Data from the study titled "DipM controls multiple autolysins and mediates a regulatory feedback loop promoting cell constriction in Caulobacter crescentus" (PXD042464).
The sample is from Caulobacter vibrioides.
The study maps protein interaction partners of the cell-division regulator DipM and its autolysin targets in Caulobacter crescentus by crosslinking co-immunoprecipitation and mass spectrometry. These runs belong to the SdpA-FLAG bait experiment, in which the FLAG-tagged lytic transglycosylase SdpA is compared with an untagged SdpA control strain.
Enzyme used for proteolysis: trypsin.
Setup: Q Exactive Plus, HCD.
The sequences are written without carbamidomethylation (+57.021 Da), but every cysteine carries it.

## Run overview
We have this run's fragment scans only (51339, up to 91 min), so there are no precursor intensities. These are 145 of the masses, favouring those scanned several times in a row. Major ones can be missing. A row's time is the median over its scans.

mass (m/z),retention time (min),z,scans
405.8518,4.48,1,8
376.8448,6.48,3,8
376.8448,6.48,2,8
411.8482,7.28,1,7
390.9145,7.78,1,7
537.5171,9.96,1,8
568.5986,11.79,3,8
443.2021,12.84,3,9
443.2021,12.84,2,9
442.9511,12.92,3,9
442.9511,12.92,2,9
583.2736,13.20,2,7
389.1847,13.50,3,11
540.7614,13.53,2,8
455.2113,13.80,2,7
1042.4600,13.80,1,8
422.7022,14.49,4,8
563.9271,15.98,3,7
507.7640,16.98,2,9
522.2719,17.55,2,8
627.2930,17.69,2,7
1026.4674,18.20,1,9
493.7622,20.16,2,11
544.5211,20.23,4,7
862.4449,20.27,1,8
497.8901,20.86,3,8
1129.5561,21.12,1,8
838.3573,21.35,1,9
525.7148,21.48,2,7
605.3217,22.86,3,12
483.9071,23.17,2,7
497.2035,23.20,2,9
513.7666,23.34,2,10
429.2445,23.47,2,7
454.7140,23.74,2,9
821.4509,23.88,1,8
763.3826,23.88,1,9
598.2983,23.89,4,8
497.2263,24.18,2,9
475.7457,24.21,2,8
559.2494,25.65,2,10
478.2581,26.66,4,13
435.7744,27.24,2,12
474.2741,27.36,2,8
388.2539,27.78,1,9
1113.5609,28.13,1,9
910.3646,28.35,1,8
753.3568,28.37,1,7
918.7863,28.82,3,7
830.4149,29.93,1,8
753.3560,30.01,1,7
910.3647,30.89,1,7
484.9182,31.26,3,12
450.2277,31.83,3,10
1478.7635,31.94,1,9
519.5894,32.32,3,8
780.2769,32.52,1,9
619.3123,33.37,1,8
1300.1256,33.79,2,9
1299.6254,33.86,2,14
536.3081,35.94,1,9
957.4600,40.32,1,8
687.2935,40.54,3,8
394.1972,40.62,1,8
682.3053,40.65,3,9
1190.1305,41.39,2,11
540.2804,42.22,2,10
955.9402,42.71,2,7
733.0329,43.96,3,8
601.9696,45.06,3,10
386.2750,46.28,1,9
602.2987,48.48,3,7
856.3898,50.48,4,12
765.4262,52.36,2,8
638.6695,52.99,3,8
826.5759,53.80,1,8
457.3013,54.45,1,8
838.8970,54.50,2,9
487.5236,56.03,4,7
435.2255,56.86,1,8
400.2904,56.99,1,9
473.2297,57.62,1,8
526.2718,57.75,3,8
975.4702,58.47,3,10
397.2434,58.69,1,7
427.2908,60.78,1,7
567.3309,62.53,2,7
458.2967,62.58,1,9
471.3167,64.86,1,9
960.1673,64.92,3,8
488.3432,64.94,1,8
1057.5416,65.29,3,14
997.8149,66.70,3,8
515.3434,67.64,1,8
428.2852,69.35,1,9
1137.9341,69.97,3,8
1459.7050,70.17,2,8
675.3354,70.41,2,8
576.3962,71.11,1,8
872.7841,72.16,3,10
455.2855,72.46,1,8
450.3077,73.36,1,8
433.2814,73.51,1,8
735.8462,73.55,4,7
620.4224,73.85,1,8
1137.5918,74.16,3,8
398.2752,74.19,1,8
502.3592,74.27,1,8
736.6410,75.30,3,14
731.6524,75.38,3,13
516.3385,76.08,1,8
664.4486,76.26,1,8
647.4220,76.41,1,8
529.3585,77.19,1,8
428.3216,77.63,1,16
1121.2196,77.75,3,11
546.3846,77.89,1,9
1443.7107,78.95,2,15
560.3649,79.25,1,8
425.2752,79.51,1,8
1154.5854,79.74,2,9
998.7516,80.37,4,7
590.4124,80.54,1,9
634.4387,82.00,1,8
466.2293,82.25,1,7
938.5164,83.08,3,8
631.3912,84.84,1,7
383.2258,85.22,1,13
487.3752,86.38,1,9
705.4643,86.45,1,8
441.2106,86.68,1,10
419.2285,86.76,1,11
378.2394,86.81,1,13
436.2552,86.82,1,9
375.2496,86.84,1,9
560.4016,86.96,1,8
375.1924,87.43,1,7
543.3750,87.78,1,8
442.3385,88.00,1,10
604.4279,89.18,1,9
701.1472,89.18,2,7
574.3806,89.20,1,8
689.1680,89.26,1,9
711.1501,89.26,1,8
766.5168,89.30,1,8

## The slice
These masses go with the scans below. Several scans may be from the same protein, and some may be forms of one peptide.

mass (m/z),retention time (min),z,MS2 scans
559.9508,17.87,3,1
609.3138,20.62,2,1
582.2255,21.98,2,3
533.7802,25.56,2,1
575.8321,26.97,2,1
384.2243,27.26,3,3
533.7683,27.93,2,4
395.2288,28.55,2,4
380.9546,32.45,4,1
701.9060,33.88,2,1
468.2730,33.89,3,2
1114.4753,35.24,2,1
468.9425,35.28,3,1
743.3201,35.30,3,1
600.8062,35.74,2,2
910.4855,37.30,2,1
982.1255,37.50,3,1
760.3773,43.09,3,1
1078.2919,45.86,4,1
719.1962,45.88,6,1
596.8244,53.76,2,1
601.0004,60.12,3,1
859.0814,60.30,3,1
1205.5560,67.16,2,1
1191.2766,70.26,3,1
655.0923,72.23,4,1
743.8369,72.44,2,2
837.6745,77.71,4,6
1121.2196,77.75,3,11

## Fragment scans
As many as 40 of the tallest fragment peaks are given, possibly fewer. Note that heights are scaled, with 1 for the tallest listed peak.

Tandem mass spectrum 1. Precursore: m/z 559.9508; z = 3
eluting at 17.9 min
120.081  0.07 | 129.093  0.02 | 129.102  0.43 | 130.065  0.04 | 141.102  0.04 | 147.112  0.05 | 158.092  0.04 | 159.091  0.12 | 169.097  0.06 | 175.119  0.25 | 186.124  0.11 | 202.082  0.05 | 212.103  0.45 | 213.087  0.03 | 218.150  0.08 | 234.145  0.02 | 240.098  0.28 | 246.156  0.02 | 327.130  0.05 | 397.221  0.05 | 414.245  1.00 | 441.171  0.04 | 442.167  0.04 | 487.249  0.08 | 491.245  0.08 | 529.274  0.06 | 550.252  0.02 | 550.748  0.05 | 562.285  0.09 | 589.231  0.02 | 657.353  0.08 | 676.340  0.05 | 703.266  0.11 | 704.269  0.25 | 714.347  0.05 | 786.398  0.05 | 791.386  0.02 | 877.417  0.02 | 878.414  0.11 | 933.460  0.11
Best hit: TKDKTIAGDWAGEASK
How sure: 90%
Alternatives: none in contention
Assigned peaks: y1-H2O+ = 129.102 | immonium W = 159.091 | y6+ = 562.285 | y5+ = 491.245 | b14-NH3++ = 714.347 | y1+ = 147.112 | y2+ = 234.145

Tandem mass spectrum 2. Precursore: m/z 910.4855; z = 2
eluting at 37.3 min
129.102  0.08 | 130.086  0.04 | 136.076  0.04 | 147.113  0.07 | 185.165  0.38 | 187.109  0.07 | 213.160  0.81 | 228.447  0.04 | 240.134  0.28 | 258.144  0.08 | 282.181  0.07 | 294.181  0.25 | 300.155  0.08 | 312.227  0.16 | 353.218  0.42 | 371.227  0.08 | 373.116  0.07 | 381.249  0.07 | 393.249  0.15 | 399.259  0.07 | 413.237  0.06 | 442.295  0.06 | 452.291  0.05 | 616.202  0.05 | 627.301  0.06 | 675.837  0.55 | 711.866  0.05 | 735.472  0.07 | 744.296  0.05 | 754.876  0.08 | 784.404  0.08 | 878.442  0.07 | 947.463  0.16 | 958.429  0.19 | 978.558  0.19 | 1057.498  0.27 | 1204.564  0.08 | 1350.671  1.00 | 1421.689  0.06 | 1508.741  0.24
Best hit: VLVSAPCDGADKTIVFK
How sure: 99%
Alternatives: none in contention
Assigned peaks: y12+ = 1350.671 | b2+ = 213.160 | y12++ = 675.837 | a2+ = 185.165 | VSA-H2O internal = 240.134 | y2+ = 294.181 | y14+ = 1508.741 | y9+ = 978.558 | b3+ = 312.227 | y3+ = 393.249 | y14++ = 754.876 | LVSA internal = 371.227 | y1-H2O+ = 129.102 | VSA internal = 258.144 | y1+ = 147.113 | y6+ = 735.472 | b4-H2O+ = 381.249 | PCD internal = 373.116 | b4+ = 399.259 | VS internal = 187.109 | y13+ = 1421.689 | PCDGAD internal = 616.202 | b5-H2O+ = 452.291 | y1-NH3+ = 130.086

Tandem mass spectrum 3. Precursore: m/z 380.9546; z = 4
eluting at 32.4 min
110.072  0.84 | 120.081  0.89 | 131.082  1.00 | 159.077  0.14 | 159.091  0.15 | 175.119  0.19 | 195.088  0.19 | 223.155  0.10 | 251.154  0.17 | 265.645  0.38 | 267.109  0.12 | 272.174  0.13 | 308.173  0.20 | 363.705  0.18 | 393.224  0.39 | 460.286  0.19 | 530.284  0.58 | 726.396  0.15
Best hit: SAIGHLTDPVHFAR
How sure: 90%
Alternatives: none in contention
Assigned peaks: a2+ = 131.082 | immonium F = 120.081 | immonium H = 110.072 | y4+ = 530.284 | y3+ = 393.224 | y4++ = 265.645 | IGH internal = 308.173 | y1+ = 175.119 | GH internal = 195.088 | y6++ = 363.705 | y6+ = 726.396 | b2+ = 159.077

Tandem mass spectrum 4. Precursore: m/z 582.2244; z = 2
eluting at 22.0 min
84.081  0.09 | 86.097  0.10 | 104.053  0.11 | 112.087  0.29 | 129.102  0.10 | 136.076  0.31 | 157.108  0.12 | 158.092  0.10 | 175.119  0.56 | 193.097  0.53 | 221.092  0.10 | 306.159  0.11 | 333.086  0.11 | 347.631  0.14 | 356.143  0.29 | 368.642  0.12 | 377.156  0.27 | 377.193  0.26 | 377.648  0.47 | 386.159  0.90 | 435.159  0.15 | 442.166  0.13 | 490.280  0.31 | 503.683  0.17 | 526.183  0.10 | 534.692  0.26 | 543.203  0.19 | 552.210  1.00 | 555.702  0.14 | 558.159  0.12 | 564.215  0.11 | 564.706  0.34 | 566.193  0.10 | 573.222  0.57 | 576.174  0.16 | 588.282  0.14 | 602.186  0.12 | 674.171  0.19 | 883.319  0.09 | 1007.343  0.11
Best hit: RDGYLEAMR with an iron(III) ion in place of three protons (+52.911 Da) (unlocalised)
How sure: 85%
Alternatives: RDGYELAMR + an iron(III) ion in place of three protons (+52.911 Da) (site open) [5%]
Two adjacent residues could be the other way round.
Assigned peaks, assuming the first: prec-H2O++ = 573.222 | y1+ = 175.119 | immonium Y = 136.076 | immonium R-NH3 = 112.087 | y3+ = 377.193 | b5-NH3+ = 588.282 | y1-H2O+ = 157.108 | y2+ = 306.159 | immonium M = 104.053 | y8+ = 1007.343 | immonium L/I = 86.097 | y1-NH3+ = 158.092

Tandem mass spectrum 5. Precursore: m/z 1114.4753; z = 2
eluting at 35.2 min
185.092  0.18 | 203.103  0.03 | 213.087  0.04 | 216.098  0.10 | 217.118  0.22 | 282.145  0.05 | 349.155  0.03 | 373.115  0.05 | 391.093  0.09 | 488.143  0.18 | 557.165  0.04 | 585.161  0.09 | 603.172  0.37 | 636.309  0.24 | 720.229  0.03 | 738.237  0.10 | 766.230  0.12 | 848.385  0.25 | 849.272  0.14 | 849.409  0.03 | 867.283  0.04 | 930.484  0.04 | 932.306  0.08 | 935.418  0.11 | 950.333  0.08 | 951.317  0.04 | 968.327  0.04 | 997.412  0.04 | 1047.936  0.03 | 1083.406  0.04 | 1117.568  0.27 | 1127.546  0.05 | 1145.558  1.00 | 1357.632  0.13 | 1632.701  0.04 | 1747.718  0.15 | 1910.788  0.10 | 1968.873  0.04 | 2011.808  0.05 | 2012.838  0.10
Best hit: SQTYRPDSPLPDCDDYTTP
How sure: 99%
Alternatives: none in contention
Assigned peaks: b10+ = 1145.558 | PDCDD internal = 603.172 | a10+ = 1117.568 | b7+ = 848.385 | b5+ = 636.309 | y2+ = 217.118 | PDCD internal = 488.143 | SP internal = 185.092 | b15+ = 1747.718 | b12+ = 1357.632 | PDCDDY internal = 766.230 | b8+ = 935.418 | b16+ = 1910.788 | b2+ = 216.098 | y17+ = 2012.838 | DCD internal = 391.093 | b10-H2O+ = 1127.546 | b17+ = 2011.808 | PDC internal = 373.115 | y8-H2O+ = 968.327 | PD internal = 213.087 | y9+ = 1083.406 | b14+ = 1632.701 | b17-H2O++ = 997.412 | TT internal = 203.103 | b18-H2O++ = 1047.936

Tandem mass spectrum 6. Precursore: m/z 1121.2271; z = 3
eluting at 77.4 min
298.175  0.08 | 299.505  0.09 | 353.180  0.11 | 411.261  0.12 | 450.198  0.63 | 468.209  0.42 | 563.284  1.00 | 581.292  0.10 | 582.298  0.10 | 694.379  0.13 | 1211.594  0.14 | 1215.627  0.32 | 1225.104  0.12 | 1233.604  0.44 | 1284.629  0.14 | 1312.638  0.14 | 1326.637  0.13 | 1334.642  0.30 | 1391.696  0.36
Best hit: not identified

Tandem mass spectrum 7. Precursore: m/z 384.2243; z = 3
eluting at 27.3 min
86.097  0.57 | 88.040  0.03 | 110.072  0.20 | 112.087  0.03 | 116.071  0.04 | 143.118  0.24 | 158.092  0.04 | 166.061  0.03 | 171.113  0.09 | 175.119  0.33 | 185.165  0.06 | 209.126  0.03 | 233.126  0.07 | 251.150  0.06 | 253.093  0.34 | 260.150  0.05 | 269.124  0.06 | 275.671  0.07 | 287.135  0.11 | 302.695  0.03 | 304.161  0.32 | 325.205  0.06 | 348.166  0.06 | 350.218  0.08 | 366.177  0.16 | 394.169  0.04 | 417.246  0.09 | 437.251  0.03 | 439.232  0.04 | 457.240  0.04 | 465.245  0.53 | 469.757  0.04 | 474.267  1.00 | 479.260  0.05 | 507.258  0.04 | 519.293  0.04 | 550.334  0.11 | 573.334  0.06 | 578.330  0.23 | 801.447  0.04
Best hit: VIHDLVGIER
How sure: 99%
Alternatives: none in contention
Assigned peaks: y4+ = 474.267 | immonium L/I = 86.097 | b4+ = 465.245 | HD internal = 253.093 | y1+ = 175.119 | y2+ = 304.161 | GI-CO internal = 143.118 | b5+ = 578.330 | immonium H = 110.072 | IHD internal = 366.177 | a5+ = 550.334 | y2-NH3+ = 287.135 | y3+ = 417.246 | GI internal = 171.113 | b3+ = 350.218 | b4++ = 233.126 | a2+ = 185.165 | y5+ = 573.334 | IH internal = 251.150 | IHDL internal = 479.260 | y8++ = 469.757 | y4-NH3+ = 457.240 | y7+ = 801.447 | y1-NH3+ = 158.092 | y3++ = 209.126 | immonium R-NH3 = 112.087 | a4+ = 437.251 | immonium D = 88.040

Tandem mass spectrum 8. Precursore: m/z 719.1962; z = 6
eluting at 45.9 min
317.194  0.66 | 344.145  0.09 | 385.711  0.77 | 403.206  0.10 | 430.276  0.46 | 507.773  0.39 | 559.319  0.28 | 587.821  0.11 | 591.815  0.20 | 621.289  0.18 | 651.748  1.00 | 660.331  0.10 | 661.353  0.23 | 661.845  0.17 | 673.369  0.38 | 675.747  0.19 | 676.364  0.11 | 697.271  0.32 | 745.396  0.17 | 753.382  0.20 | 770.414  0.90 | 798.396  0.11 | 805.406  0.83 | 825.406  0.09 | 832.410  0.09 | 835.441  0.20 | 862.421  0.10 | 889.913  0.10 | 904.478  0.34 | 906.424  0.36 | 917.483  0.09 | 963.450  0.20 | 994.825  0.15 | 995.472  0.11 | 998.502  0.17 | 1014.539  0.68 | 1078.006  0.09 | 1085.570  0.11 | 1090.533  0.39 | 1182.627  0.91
Best hit: AIAKEYEVADIDSETGDPIKRPATSADHFPAPFPNEIAAR
How sure: 90%
Alternatives: none in contention
Assigned peaks: y11+ = 1182.627 | y7+ = 770.414 | b7+ = 805.406 | y7++ = 385.711 | y9+ = 1014.539 | y3+ = 317.194 | y4+ = 430.276 | y9++ = 507.773 | b10+ = 1090.533 | y6+ = 673.369 | b8+ = 904.478 | y5+ = 559.319 | y11++ = 591.815 | y7-NH3+ = 753.382 | y10+ = 1085.570 | b6+ = 676.364 | b7++ = 403.206 | DID internal = 344.145 | y8+ = 917.483

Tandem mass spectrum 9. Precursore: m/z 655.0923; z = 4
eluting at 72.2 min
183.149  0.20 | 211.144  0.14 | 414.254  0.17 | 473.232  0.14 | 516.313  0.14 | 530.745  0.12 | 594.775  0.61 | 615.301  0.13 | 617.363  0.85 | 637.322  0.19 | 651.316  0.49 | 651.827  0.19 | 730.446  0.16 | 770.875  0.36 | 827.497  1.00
Best hit: FDIREFHDAGLLSGMTPLTVLER
How sure: 90%
Alternatives: none in contention
Assigned peaks: y7+ = 827.497 | y5+ = 617.363 | b10++ = 594.775 | b11++ = 651.316 | b14-H2O++ = 770.875 | PL-CO internal = 183.149 | y7++ = 414.254 | y6+ = 730.446 | PL internal = 211.144 | b7++ = 473.232 | y4+ = 516.313 | b8++ = 530.745

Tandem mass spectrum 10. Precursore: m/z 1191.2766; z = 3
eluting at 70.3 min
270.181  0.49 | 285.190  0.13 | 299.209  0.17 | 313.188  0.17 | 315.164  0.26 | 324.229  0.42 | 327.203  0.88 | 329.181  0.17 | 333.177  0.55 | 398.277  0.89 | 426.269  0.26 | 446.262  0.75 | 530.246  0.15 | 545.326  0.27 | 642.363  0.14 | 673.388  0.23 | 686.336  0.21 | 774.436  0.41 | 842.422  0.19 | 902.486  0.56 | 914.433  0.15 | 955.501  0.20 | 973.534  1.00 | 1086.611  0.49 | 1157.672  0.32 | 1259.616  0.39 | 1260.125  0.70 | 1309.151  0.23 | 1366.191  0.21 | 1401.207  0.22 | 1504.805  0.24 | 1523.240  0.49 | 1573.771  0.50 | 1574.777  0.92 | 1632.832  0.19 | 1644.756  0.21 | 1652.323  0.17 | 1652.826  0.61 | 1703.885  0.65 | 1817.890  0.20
Best hit: GVLGVTDEALVSTDFNHIAESSTAALAQTQVIEGK
How sure: 99%
Alternatives: none in contention
Assigned peaks: y9+ = 973.534 | a5+ = 398.277 | b4+ = 327.203 | y4+ = 446.262 | y24++ iso1 = 1260.125 | y17+ = 1703.885 | y8+ = 902.486 | y3+ = 333.177 | y30++ = 1573.771 | y29++ = 1523.240 | b3+ = 270.181 | y10+ = 1086.611 | y7+ = 774.436 | y24++ = 1259.616 | y11+ = 1157.672 | y5+ = 545.326 | b5+ = 426.269 | y3-H2O+ = 315.164 | y6+ = 673.388 | y25++ = 1309.151 | y27++ = 1401.207 | b10+ = 955.501 | y16+ = 1632.832 | b9+ = 842.422 | LAQ internal = 313.188 | a4+ = 299.209 | TQV internal = 329.181

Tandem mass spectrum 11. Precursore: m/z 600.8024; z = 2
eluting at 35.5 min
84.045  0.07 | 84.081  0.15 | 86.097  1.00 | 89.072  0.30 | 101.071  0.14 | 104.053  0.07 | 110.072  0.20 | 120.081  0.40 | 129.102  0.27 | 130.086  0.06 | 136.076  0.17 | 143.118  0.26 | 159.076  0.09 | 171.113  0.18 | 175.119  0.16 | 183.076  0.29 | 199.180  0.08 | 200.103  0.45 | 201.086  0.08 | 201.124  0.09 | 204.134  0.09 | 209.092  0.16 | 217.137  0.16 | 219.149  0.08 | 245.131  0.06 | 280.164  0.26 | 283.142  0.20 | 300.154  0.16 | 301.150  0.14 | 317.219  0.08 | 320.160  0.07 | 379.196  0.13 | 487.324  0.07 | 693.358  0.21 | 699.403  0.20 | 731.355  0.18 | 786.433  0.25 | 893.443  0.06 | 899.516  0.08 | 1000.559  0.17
Best hit: [-17.0265]-QPVAEMSSVAAK
How sure: 90%
Alternatives: none in contention
Assigned peaks: y1-H2O+ = 129.102 | a3+ = 280.164 | y7+ = 693.358 | b2+ = 209.092 | immonium K-NH3 = 84.081 | immonium Q = 101.071 | b4+ = 379.196 | y2-NH3+ = 201.124 | immonium M = 104.053 | a1+ = 84.045 | y1-NH3+ = 130.086 | y9+ = 893.443
Looks chimeric with: AQTLSPDGLIGK, 2+, precursor 600.34. Ions: b2+ = 200.103 | y2+ = 204.134 | b3+ = 301.150 | y3+ = 317.219 | y5+ = 487.324 | y7+ = 699.403 | y8+ = 786.433 | y9+ = 899.516

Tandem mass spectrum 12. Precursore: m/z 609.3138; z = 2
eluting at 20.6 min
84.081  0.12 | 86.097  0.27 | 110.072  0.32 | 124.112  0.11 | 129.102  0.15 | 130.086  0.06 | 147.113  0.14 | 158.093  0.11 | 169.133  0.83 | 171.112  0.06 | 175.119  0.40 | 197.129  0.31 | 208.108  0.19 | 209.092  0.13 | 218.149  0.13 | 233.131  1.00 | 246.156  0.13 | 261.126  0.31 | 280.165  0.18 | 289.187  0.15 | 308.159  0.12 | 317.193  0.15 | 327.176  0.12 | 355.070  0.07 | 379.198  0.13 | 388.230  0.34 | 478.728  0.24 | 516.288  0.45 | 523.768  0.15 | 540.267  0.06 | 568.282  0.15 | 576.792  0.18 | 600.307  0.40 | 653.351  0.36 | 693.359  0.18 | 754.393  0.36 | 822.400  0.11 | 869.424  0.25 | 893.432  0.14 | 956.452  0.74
Best hit: QPVAEMSSVAAK
How sure: 99%
Alternatives: none in contention
Assigned peaks: prec-H2O++ = 600.307 | b2-H2O+ = 208.108 | y7+ = 693.359 | y1-H2O+ = 129.102 | y3+ = 289.187 | y9+ = 893.432 | y1+ = 147.113 | y2+ = 218.149 | b2-NH3+ = 209.092 | b4-NH3+ = 379.198 | immonium K-NH3 = 84.081 | b3-NH3+ = 308.159 | y8+ = 822.400 | y1-NH3+ = 130.086

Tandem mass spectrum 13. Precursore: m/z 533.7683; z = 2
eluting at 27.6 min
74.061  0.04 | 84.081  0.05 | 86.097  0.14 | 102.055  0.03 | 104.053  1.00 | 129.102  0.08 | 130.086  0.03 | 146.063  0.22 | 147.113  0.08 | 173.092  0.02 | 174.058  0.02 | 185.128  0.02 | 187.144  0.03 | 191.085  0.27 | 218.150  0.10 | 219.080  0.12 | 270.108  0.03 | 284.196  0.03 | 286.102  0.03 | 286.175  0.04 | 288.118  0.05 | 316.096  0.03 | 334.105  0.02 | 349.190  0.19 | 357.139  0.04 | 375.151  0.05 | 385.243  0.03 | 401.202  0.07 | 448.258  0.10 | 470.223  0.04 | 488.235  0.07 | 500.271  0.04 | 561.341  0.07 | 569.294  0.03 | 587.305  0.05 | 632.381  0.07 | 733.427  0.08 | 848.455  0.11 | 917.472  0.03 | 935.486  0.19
Best hit: MSDTALVMAK
How sure: 99%
Alternatives: none in contention
Assigned peaks: immonium M = 104.053 | a2+ = 191.085 | y3+ = 349.190 | y9+ = 935.486 | immonium L/I = 86.097 | b2+ = 219.080 | y8+ = 848.455 | y4+ = 448.258 | y2+ = 218.150 | y1-H2O+ = 129.102 | y7+ = 733.427 | y1+ = 147.113 | y5+ = 561.341 | y6+ = 632.381 | DTAL internal = 401.202 | SDTA internal = 375.151 | immonium K-NH3 = 84.081 | DTA internal = 288.118 | TAL internal = 286.175 | immonium T = 74.061 | y1-NH3+ = 130.086 | b3-H2O+ = 316.096 | DTA-H2O internal = 270.108 | ALV internal = 284.196 | TALV internal = 385.243 | y9-H2O+ = 917.472 | b3+ = 334.105 | AL internal = 185.128 | TA internal = 173.092

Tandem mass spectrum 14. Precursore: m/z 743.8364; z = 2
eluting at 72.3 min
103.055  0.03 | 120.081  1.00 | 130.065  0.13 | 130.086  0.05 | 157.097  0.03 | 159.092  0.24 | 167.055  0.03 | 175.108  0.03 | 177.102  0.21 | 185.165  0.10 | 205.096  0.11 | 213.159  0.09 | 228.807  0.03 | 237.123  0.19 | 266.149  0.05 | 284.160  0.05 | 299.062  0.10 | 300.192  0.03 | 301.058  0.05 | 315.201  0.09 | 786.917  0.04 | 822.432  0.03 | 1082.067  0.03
Best hit: VLSWYDNEWGFA
How sure: 50%
Alternatives: none in contention
Assigned peaks: immonium F = 120.081 | immonium W = 159.092 | GF-CO internal = 177.102 | y2+ = 237.123 | GF internal = 205.096 | a2+ = 185.165 | b2+ = 213.159 | b3+ = 300.192

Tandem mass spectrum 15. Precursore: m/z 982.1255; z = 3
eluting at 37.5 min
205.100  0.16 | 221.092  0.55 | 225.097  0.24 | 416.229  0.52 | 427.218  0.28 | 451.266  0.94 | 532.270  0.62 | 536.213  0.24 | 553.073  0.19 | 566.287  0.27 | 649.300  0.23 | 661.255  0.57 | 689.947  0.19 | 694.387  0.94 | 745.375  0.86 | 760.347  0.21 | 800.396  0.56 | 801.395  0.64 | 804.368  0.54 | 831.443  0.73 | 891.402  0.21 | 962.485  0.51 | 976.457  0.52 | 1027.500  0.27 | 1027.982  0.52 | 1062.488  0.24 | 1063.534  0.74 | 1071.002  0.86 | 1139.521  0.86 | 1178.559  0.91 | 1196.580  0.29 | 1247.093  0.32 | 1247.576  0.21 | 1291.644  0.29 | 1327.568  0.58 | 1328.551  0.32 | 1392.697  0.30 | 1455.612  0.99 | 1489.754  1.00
Best hit: GYMTTIHSYTGDQPTLDTMHKDLYR
How sure: 99%
Alternatives: none in contention
Assigned peaks: y12+ = 1489.754 | b13+ = 1455.612 | y5+ = 694.387 | y3+ = 451.266 | y9+ = 1178.559 | y12++ = 745.375 | y18++ = 1071.002 | y19++ = 1139.521 | y8+ = 1063.534 | y6+ = 831.443 | y8++ = 532.270 | b12+ = 1327.568 | y13-H2O++ = 800.396 | b2+ = 221.092 | b7+ = 804.368 | y6++ = 416.229 | prec-NH3+++ = 976.457 | y7+ = 962.485 | y11+ = 1392.697 | y10+ = 1291.644 | PTLD internal = 427.218 | y4+ = 566.287 | HS internal = 225.097 | b5-H2O+ = 536.213 | y18-NH3++ = 1062.488 | b6-H2O+ = 649.300 | b8+ = 891.402

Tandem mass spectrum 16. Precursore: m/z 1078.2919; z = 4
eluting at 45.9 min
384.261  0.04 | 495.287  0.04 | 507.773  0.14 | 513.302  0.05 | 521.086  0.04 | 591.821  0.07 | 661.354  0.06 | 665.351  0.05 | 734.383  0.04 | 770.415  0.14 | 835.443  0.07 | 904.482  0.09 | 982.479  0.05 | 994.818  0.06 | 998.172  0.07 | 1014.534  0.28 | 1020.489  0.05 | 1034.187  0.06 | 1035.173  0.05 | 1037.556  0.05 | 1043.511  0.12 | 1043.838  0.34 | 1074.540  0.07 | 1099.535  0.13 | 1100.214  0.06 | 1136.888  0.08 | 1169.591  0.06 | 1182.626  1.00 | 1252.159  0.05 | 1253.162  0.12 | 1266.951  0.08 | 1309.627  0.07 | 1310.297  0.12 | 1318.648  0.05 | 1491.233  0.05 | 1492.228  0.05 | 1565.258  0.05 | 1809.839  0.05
Same neutral mass as scan 8, at another charge and at about the same time. Shared peaks include scan 8's b8+, y7+, y9+, y9++, y11+ and y11++.
Best hit: AIAKEYEVADIDSETGDPIKRPATSADHFPAPFPNEIAAR
How sure: 60%
Alternatives: none in contention
Assigned peaks: y11+ = 1182.626 | b29+++ iso1 = 1043.838 | y9+ = 1014.534 | y9++ = 507.773 | y7+ = 770.415 | b31+++ = 1099.535 | b29+++ = 1043.511 | b8+ = 904.482 | y36+++ = 1309.627 | y28+++ = 998.172 | y20-NH3++ = 1074.540 | y11++ = 591.821 | y12++ = 665.351 | y23++ = 1252.159 | b28++ = 1491.233 | b5+ = 513.302 | b12+ = 1318.648 | b4+ = 384.261 | b5-H2O+ = 495.287

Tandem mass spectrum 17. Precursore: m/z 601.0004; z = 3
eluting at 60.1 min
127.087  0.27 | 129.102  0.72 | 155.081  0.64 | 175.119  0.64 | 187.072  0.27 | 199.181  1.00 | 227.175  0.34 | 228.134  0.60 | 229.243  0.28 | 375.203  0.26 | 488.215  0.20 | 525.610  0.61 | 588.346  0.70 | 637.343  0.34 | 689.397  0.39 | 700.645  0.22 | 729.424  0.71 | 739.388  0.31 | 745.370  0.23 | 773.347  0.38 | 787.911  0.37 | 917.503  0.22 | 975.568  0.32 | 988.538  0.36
Best hit: LLPGFGEVADLTGLKDR
How sure: 99%
Alternatives: none in contention
Assigned peaks: a2+ = 199.181 | y5+ = 588.346 | PG internal = 155.081 | y1+ = 175.119 | y15+++ = 525.610 | y6+ = 689.397 | y15++ = 787.911 | y9+ = 988.538 | y12++ = 637.343 | b2+ = 227.175 | y14++ = 739.388 | PG-CO internal = 127.087 | GE internal = 187.072 | y8+ = 917.503 | PGFGE internal = 488.215

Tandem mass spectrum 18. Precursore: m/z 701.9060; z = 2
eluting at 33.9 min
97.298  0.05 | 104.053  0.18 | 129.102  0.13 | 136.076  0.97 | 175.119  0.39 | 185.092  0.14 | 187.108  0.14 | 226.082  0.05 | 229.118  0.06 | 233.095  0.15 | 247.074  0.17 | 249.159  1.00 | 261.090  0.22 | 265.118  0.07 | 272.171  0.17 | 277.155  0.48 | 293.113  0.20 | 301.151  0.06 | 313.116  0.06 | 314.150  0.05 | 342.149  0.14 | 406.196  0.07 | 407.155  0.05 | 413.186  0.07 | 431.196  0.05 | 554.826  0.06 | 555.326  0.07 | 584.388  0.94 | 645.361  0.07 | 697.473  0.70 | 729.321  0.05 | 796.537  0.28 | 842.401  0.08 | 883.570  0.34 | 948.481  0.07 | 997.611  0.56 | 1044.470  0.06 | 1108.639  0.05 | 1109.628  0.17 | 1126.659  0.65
Best hit: IYENSVLPALKR
How sure: 99%
Alternatives: none in contention
Assigned peaks: a2+ = 249.159 | immonium Y = 136.076 | y5+ = 584.388 | y6+ = 697.473 | y10+ = 1126.659 | y9+ = 997.611 | b2+ = 277.155 | y1+ = 175.119 | y8+ = 883.570 | y7+ = 796.537 | YE internal = 293.113 | y10-NH3+ = 1109.628 | SV internal = 187.108 | b3+ = 406.196 | y10-NH3++ = 555.326 | y11++ = 645.361 | YE-CO internal = 265.118 | NSV internal = 301.151 | y10-H2O++ = 554.826 | y10-H2O+ = 1108.639 | YEN internal = 407.155

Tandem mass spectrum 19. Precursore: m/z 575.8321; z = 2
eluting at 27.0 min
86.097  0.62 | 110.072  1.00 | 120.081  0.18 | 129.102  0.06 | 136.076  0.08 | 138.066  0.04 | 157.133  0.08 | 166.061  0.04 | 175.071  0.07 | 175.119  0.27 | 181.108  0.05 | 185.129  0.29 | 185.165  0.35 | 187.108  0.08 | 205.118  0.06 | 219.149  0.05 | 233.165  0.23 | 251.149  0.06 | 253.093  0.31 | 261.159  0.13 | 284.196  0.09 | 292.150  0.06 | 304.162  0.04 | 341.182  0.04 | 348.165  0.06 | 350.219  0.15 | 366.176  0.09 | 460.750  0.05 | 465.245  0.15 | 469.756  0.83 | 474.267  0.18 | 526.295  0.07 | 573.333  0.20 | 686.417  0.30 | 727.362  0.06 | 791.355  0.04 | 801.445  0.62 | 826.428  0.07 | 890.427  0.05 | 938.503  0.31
The same neutral mass as scan 7, in a different charge state and at about the same time. Recurring here: scan 7's b3+, b4+, y1+, y2+, y4+, y5+, y7+ and y8++.
Best hit: VIHDLVGIER
How sure: 99%
Alternatives: none in contention
Assigned peaks: immonium H = 110.072 | y8++ = 469.756 | immonium L/I = 86.097 | y7+ = 801.445 | a2+ = 185.165 | HD internal = 253.093 | y8+ = 938.503 | y6+ = 686.417 | y1+ = 175.119 | y5+ = 573.333 | y4+ = 474.267 | b3+ = 350.219 | b4+ = 465.245 | IHD internal = 366.176 | y9++ = 526.295 | IH internal = 251.149 | y8-H2O++ = 460.750 | y2+ = 304.162

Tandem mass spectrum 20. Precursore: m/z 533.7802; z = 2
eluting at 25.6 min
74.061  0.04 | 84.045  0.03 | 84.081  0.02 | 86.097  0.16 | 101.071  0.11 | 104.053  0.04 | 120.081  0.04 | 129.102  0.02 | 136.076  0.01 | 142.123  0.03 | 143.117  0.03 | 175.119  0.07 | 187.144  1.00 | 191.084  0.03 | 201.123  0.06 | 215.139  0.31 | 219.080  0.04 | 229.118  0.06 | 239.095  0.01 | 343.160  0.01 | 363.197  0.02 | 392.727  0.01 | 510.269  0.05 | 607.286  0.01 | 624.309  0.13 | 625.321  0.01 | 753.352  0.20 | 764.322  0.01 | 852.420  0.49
Best hit: TIVENFSTR
How sure: 99%
Alternatives: none in contention
Assigned peaks: a2+ = 187.144 | y7+ = 852.420 | b2+ = 215.139 | y6+ = 753.352 | immonium L/I = 86.097 | y5+ = 624.309 | y1+ = 175.119 | VE internal = 229.118 | VE-CO internal = 201.123 | y4+ = 510.269 | a1+ = 74.061 | immonium F = 120.081 | immonium E-H2O = 84.045 | y3+ = 363.197 | VEN internal = 343.160 | y5-NH3+ = 607.286

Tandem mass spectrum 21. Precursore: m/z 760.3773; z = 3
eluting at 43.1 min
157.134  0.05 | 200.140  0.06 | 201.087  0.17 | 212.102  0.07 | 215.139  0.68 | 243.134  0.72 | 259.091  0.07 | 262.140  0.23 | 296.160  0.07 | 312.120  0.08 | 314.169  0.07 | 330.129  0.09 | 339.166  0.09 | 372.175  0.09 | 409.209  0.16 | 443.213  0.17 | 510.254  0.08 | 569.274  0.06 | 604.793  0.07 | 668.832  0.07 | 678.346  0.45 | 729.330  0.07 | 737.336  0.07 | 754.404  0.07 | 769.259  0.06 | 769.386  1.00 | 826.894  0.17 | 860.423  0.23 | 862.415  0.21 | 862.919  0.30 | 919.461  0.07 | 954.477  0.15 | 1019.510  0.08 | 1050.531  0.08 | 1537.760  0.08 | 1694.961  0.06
Best hit: LEEALADPNLYTRDPATFDK
How sure: 99%
Alternatives: none in contention
Assigned peaks: y13++ = 769.386 | b2+ = 243.134 | a2+ = 215.139 | y6+ = 678.346 | y15++ iso1 = 862.919 | y2+ = 262.140 | y15++ = 862.415 | b4+ = 443.213 | y14++ = 826.894 | EA internal = 201.087 | y3+ = 409.209 | y17++ = 954.477 | EEA internal = 330.129 | b3+ = 372.175 | y13+ = 1537.760 | y4+ = 510.254 | y9+ = 1050.531 | EEA-H2O internal = 312.120 | EAL internal = 314.169 | PN internal = 212.102 | EAL-H2O internal = 296.160 | EE internal = 259.091

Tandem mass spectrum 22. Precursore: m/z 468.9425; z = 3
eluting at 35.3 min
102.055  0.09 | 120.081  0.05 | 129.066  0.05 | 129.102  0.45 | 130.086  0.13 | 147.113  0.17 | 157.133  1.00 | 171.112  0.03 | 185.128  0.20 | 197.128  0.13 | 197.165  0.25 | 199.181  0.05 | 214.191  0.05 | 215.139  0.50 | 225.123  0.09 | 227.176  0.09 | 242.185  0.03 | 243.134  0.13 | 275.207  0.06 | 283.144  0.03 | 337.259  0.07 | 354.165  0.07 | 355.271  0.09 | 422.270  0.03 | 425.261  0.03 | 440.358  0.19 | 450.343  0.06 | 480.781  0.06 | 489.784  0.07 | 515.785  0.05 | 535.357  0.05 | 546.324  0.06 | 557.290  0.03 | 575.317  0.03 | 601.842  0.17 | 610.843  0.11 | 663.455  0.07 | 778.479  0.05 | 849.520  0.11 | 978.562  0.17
Best hit: AIEIEADKLFKK
How sure: 99%
Alternatives: none in contention
Assigned peaks: a2+ = 157.133 | IE-CO internal = 215.139 | y1-H2O+ = 129.102 | b2+ = 185.128 | y8+ = 978.562 | y1+ = 147.113 | y10-H2O++ = 601.842 | IE internal = 243.134 | y1-NH3+ = 130.086 | y7+ = 849.520 | y10++ = 610.843 | immonium E = 102.055 | IE-H2O internal = 225.123 | y8++ = 489.784 | y5+ = 663.455 | y2+ = 275.207 | y9++ = 546.324 | y8-H2O++ = 480.781 | immonium F = 120.081 | y6+ = 778.479 | KL-CO internal = 214.191 | y4+ = 535.357 | b10-NH3++ = 557.290 | y7++ = 425.261 | y3+ = 422.270 | KL internal = 242.185

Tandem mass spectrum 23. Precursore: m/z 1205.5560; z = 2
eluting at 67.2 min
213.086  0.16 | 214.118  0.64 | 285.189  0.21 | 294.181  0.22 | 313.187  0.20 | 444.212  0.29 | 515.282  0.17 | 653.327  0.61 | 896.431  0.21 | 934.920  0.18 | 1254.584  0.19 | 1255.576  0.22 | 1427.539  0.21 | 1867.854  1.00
Best hit: GGVVETPGGWTDLMDQNPDFFK
How sure: 90%
Alternatives: none in contention
Assigned peaks: b3+ = 214.118 | y5+ = 653.327 | y2+ = 294.181 | b4+ = 313.187 | y10+ = 1254.584 | PD internal = 213.086

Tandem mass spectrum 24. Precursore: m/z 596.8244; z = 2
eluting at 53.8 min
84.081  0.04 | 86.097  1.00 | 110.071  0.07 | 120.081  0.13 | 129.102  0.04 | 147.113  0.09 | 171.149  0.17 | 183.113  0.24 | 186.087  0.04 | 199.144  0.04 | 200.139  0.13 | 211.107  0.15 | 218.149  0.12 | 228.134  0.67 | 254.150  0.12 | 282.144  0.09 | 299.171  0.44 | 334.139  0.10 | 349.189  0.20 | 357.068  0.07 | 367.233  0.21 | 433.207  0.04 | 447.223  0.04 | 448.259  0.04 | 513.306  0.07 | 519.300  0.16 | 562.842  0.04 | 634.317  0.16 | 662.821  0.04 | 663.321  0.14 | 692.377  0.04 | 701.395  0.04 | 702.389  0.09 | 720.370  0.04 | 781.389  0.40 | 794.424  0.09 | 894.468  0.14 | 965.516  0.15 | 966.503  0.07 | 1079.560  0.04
Best hit: LNALFDAVMAK
How sure: 99%
Alternatives: none in contention
Assigned peaks: immonium L/I = 86.097 | b2+ = 228.134 | b3+ = 299.171 | y7+ = 781.389 | y3+ = 349.189 | y5+ = 519.300 | y6+ = 634.317 | y9+ = 965.516 | b2-NH3+ = 211.107 | y8+ = 894.468 | immonium F = 120.081 | a2+ = 200.139 | y2+ = 218.149 | FDA internal = 334.139 | b3-NH3+ = 282.144 | y1+ = 147.113 | y4+ = 448.259 | y10+ = 1079.560 | y1-H2O+ = 129.102 | NA internal = 186.087 | immonium K-NH3 = 84.081 | FDAV internal = 433.207 | ALFD internal = 447.223

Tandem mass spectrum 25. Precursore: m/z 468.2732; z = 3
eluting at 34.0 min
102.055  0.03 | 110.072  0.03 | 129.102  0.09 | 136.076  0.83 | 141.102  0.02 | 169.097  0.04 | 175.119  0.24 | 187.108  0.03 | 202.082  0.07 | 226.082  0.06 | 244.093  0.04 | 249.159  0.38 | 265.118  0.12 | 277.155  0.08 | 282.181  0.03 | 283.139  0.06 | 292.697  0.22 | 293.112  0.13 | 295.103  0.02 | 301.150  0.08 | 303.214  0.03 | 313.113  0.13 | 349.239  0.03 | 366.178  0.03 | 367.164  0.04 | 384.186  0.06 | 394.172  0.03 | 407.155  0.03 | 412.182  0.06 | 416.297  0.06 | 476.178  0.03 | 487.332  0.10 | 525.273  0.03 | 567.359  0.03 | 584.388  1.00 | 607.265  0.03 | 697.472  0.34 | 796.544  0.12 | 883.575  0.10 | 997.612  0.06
Same neutral mass as scan 18, in a different charge state and at about the same time. Recurring here: that scan's b2+, y1+, y5+, y6+, y7+, y8+ and y9+.
Best hit: IYENSVLPALKR
How sure: 99%
Alternatives: none in contention
Assigned peaks: y5+ = 584.388 | immonium Y = 136.076 | a2+ = 249.159 | y6+ = 697.472 | y1+ = 175.119 | y5++ = 292.697 | YE internal = 293.112 | y7+ = 796.544 | YE-CO internal = 265.118 | y4+ = 487.332 | y8+ = 883.575 | NSV internal = 301.150 | b2+ = 277.155 | NS internal = 202.082 | y3+ = 416.297 | NSV-H2O internal = 283.139 | y9+ = 997.612 | EN-H2O internal = 226.082 | EN internal = 244.093 | PA internal = 169.097 | LPA internal = 282.181 | y6++ = 349.239 | b5+ = 607.265 | YEN internal = 407.155 | immonium E = 102.055 | SV internal = 187.108 | y5-NH3+ = 567.359 | y2+ = 303.214 | PA-CO internal = 141.102

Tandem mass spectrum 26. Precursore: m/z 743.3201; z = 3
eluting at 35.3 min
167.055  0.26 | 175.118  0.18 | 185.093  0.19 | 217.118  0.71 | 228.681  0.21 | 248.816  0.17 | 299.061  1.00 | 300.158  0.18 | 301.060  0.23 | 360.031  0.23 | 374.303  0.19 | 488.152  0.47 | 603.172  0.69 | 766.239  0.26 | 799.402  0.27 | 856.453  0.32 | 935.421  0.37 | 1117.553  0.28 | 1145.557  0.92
The same neutral mass as scan 5, at another charge and at about the same time. Recurring here: that scan's b8+, b10+ and y2+.
Best hit: SQTYRPDSPLPDCDDYTTP
How sure: 60%
Alternatives: none in contention
Assigned peaks: b10+ = 1145.557 | y2+ = 217.118 | PDCDD internal = 603.172 | b8+ = 935.421 | PDCDDY internal = 766.239 | y3-H2O+ = 300.158

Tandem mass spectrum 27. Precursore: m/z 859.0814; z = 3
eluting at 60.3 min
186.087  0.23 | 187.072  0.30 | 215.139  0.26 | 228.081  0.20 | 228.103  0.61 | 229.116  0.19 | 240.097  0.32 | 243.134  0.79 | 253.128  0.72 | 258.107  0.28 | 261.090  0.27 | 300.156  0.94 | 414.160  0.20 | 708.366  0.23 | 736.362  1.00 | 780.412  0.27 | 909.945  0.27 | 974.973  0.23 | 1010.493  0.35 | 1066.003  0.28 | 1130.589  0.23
Best hit: ADLEQAEMEWLELEEKKENLAG
How sure: 60%
Alternatives: none in contention
Assigned peaks: b3+ = 300.156 | b2+ = 187.072 | y15++ = 909.945 | y10+ = 1130.589

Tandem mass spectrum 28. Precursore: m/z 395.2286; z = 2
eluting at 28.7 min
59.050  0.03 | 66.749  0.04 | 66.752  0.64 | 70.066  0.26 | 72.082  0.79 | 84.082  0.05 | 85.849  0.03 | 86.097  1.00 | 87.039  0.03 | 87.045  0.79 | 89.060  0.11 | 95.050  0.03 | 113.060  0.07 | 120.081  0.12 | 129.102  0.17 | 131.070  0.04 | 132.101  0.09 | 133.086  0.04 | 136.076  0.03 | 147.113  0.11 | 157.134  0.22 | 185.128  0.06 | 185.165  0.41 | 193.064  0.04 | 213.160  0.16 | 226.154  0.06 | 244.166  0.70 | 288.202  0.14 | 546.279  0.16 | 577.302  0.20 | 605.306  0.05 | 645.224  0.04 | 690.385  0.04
Best hit: VLAFDPK
How sure: 95%
Alternatives: none in contention
Assigned peaks: immonium L/I = 86.097 | immonium V = 72.082 | y2+ = 244.166 | a2+ = 185.165 | immonium P = 70.066 | LA-CO internal = 157.134 | y5+ = 577.302 | y1-H2O+ = 129.102 | b2+ = 213.160 | immonium F = 120.081 | y1+ = 147.113 | y2-H2O+ = 226.154 | LA internal = 185.128 | immonium K-NH3 = 84.082 | y6+ = 690.385

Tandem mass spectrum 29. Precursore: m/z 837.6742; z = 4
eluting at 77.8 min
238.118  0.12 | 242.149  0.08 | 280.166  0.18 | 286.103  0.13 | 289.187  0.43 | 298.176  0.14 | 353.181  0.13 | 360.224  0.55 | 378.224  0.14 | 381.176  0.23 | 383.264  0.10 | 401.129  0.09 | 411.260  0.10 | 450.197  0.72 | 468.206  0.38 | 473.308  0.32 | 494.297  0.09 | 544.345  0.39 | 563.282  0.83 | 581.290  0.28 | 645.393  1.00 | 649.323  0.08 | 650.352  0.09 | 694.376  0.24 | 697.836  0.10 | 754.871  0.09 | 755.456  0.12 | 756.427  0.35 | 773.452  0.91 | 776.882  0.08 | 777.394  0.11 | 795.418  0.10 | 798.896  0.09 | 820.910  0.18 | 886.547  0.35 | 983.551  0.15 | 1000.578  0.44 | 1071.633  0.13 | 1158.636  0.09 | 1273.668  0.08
Best hit: no peptide assigned

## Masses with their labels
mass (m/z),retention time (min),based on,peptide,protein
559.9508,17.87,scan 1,TKDKTIAGDWAGEASK,Conserved hypothetical cytosolic protein (A0A0H3C6K4)
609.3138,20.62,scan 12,QPVAEMSSVAAK,SalR-family ligand-binding transcriptional regulator (A0A0H3CAD0)
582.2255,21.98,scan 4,RDGYLEAMR with an iron(III) ion in place of three protons (+52.911 Da); the site is not settled,SalR-family ligand-binding transcriptional regulator (A0A0H3CAD0)
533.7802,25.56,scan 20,TIVENFSTR,uup
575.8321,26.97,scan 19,VIHDLVGIER,Glyceraldehyde 3-phosphate dehydrogenase (A0A0H3CEP3)
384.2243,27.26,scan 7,VIHDLVGIER,Glyceraldehyde 3-phosphate dehydrogenase (A0A0H3CEP3)
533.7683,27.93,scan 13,MSDTALVMAK,Glyceraldehyde 3-phosphate dehydrogenase (A0A0H3CEP3)
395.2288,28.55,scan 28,VLAFDPK,Uncharacterized protein (A0A0H3C5W3)
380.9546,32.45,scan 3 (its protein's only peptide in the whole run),SAIGHLTDPVHFAR,Cytosine-specific methyltransferase (A0A0H3C5I3) (rests on one peptide)
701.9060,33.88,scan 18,IYENSVLPALKR,Conserved hypothetical cytosolic protein (A0A0H3C6K4)
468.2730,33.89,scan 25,IYENSVLPALKR,Conserved hypothetical cytosolic protein (A0A0H3C6K4)
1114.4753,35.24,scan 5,SQTYRPDSPLPDCDDYTTP,Uncharacterized protein (A0A0H3C5W3)
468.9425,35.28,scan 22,AIEIEADKLFKK,Conserved hypothetical cytosolic protein (A0A0H3C6K4)
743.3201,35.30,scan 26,SQTYRPDSPLPDCDDYTTP (uncertain),"Uncharacterized protein (A0A0H3C5W3), if the peptide is right"
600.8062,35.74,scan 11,[-17.0265]-QPVAEMSSVAAK,SalR-family ligand-binding transcriptional regulator (A0A0H3CAD0)
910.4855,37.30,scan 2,VLVSAPCDGADKTIVFK,Glyceraldehyde 3-phosphate dehydrogenase (A0A0H3CEP3)
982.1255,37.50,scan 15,GYMTTIHSYTGDQPTLDTMHKDLYR,Glyceraldehyde 3-phosphate dehydrogenase (A0A0H3CEP3)
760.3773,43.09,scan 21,LEEALADPNLYTRDPATFDK,uup
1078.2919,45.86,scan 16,AIAKEYEVADIDSETGDPIKRPATSADHFPAPFPNEIAAR (uncertain),"Cytochrome c1 (A0A0H3C704), if the peptide is right"
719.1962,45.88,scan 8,AIAKEYEVADIDSETGDPIKRPATSADHFPAPFPNEIAAR,Cytochrome c1 (A0A0H3C704)
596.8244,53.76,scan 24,LNALFDAVMAK,Conserved hypothetical cytosolic protein (A0A0H3C6K4)
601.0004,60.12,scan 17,LLPGFGEVADLTGLKDR,5-methylcytosine-specific restriction enzyme MRR (A0A0H3C4A5)
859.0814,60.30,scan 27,ADLEQAEMEWLELEEKKENLAG (uncertain),"uup, if the peptide is right"
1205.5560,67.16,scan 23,GGVVETPGGWTDLMDQNPDFFK,uup
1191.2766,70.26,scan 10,GVLGVTDEALVSTDFNHIAESSTAALAQTQVIEGK,Glyceraldehyde 3-phosphate dehydrogenase (A0A0H3CEP3)
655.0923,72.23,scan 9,FDIREFHDAGLLSGMTPLTVLER,Conserved hypothetical cytosolic protein (A0A0H3C6K4)
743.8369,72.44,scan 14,VLSWYDNEWGFA (only a guess),"Glyceraldehyde 3-phosphate dehydrogenase (A0A0H3CEP3), if the peptide is right"
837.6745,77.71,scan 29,not assigned,-
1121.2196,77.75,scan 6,not assigned,-

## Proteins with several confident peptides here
- Scans 1, 9, 18, 22, 24 and 25: 5 peptides of Conserved hypothetical cytosolic protein (CCNA_01139, A0A0H3C6K4). These scans cover residues 36-46, 230-257, 312-323 and 572-594 of its 607 residues.
- Scans 2, 7, 10, 13, 15 and 19: 5 peptides of Glyceraldehyde 3-phosphate dehydrogenase (CCNA_03358, A0A0H3CEP3). These scans cover residues 119-135, 164-198, 272-306 and 324-333 of its 335 residues. Scan 14 may belong here too.
- Scans 4, 11 and 12: 2 peptides of SalR-family ligand-binding transcriptional regulator (CCNA_02401, A0A0H3CAD0). These scans cover residues 209-217 and 304-315 of its 350 residues.
- Scans 5 and 28: 2 peptides of Uncharacterized protein (CCNA_00909, A0A0H3C5W3). These scans cover residues 220-245 of its 245 residues. Scan 26 may belong here too.
- Scans 20, 21 and 23: 3 peptides of ATP-binding protein Uup (uup, Q45978). These scans cover residues 298-306, 480-501 and 558-577 of its 608 residues. Scan 27 may belong here too.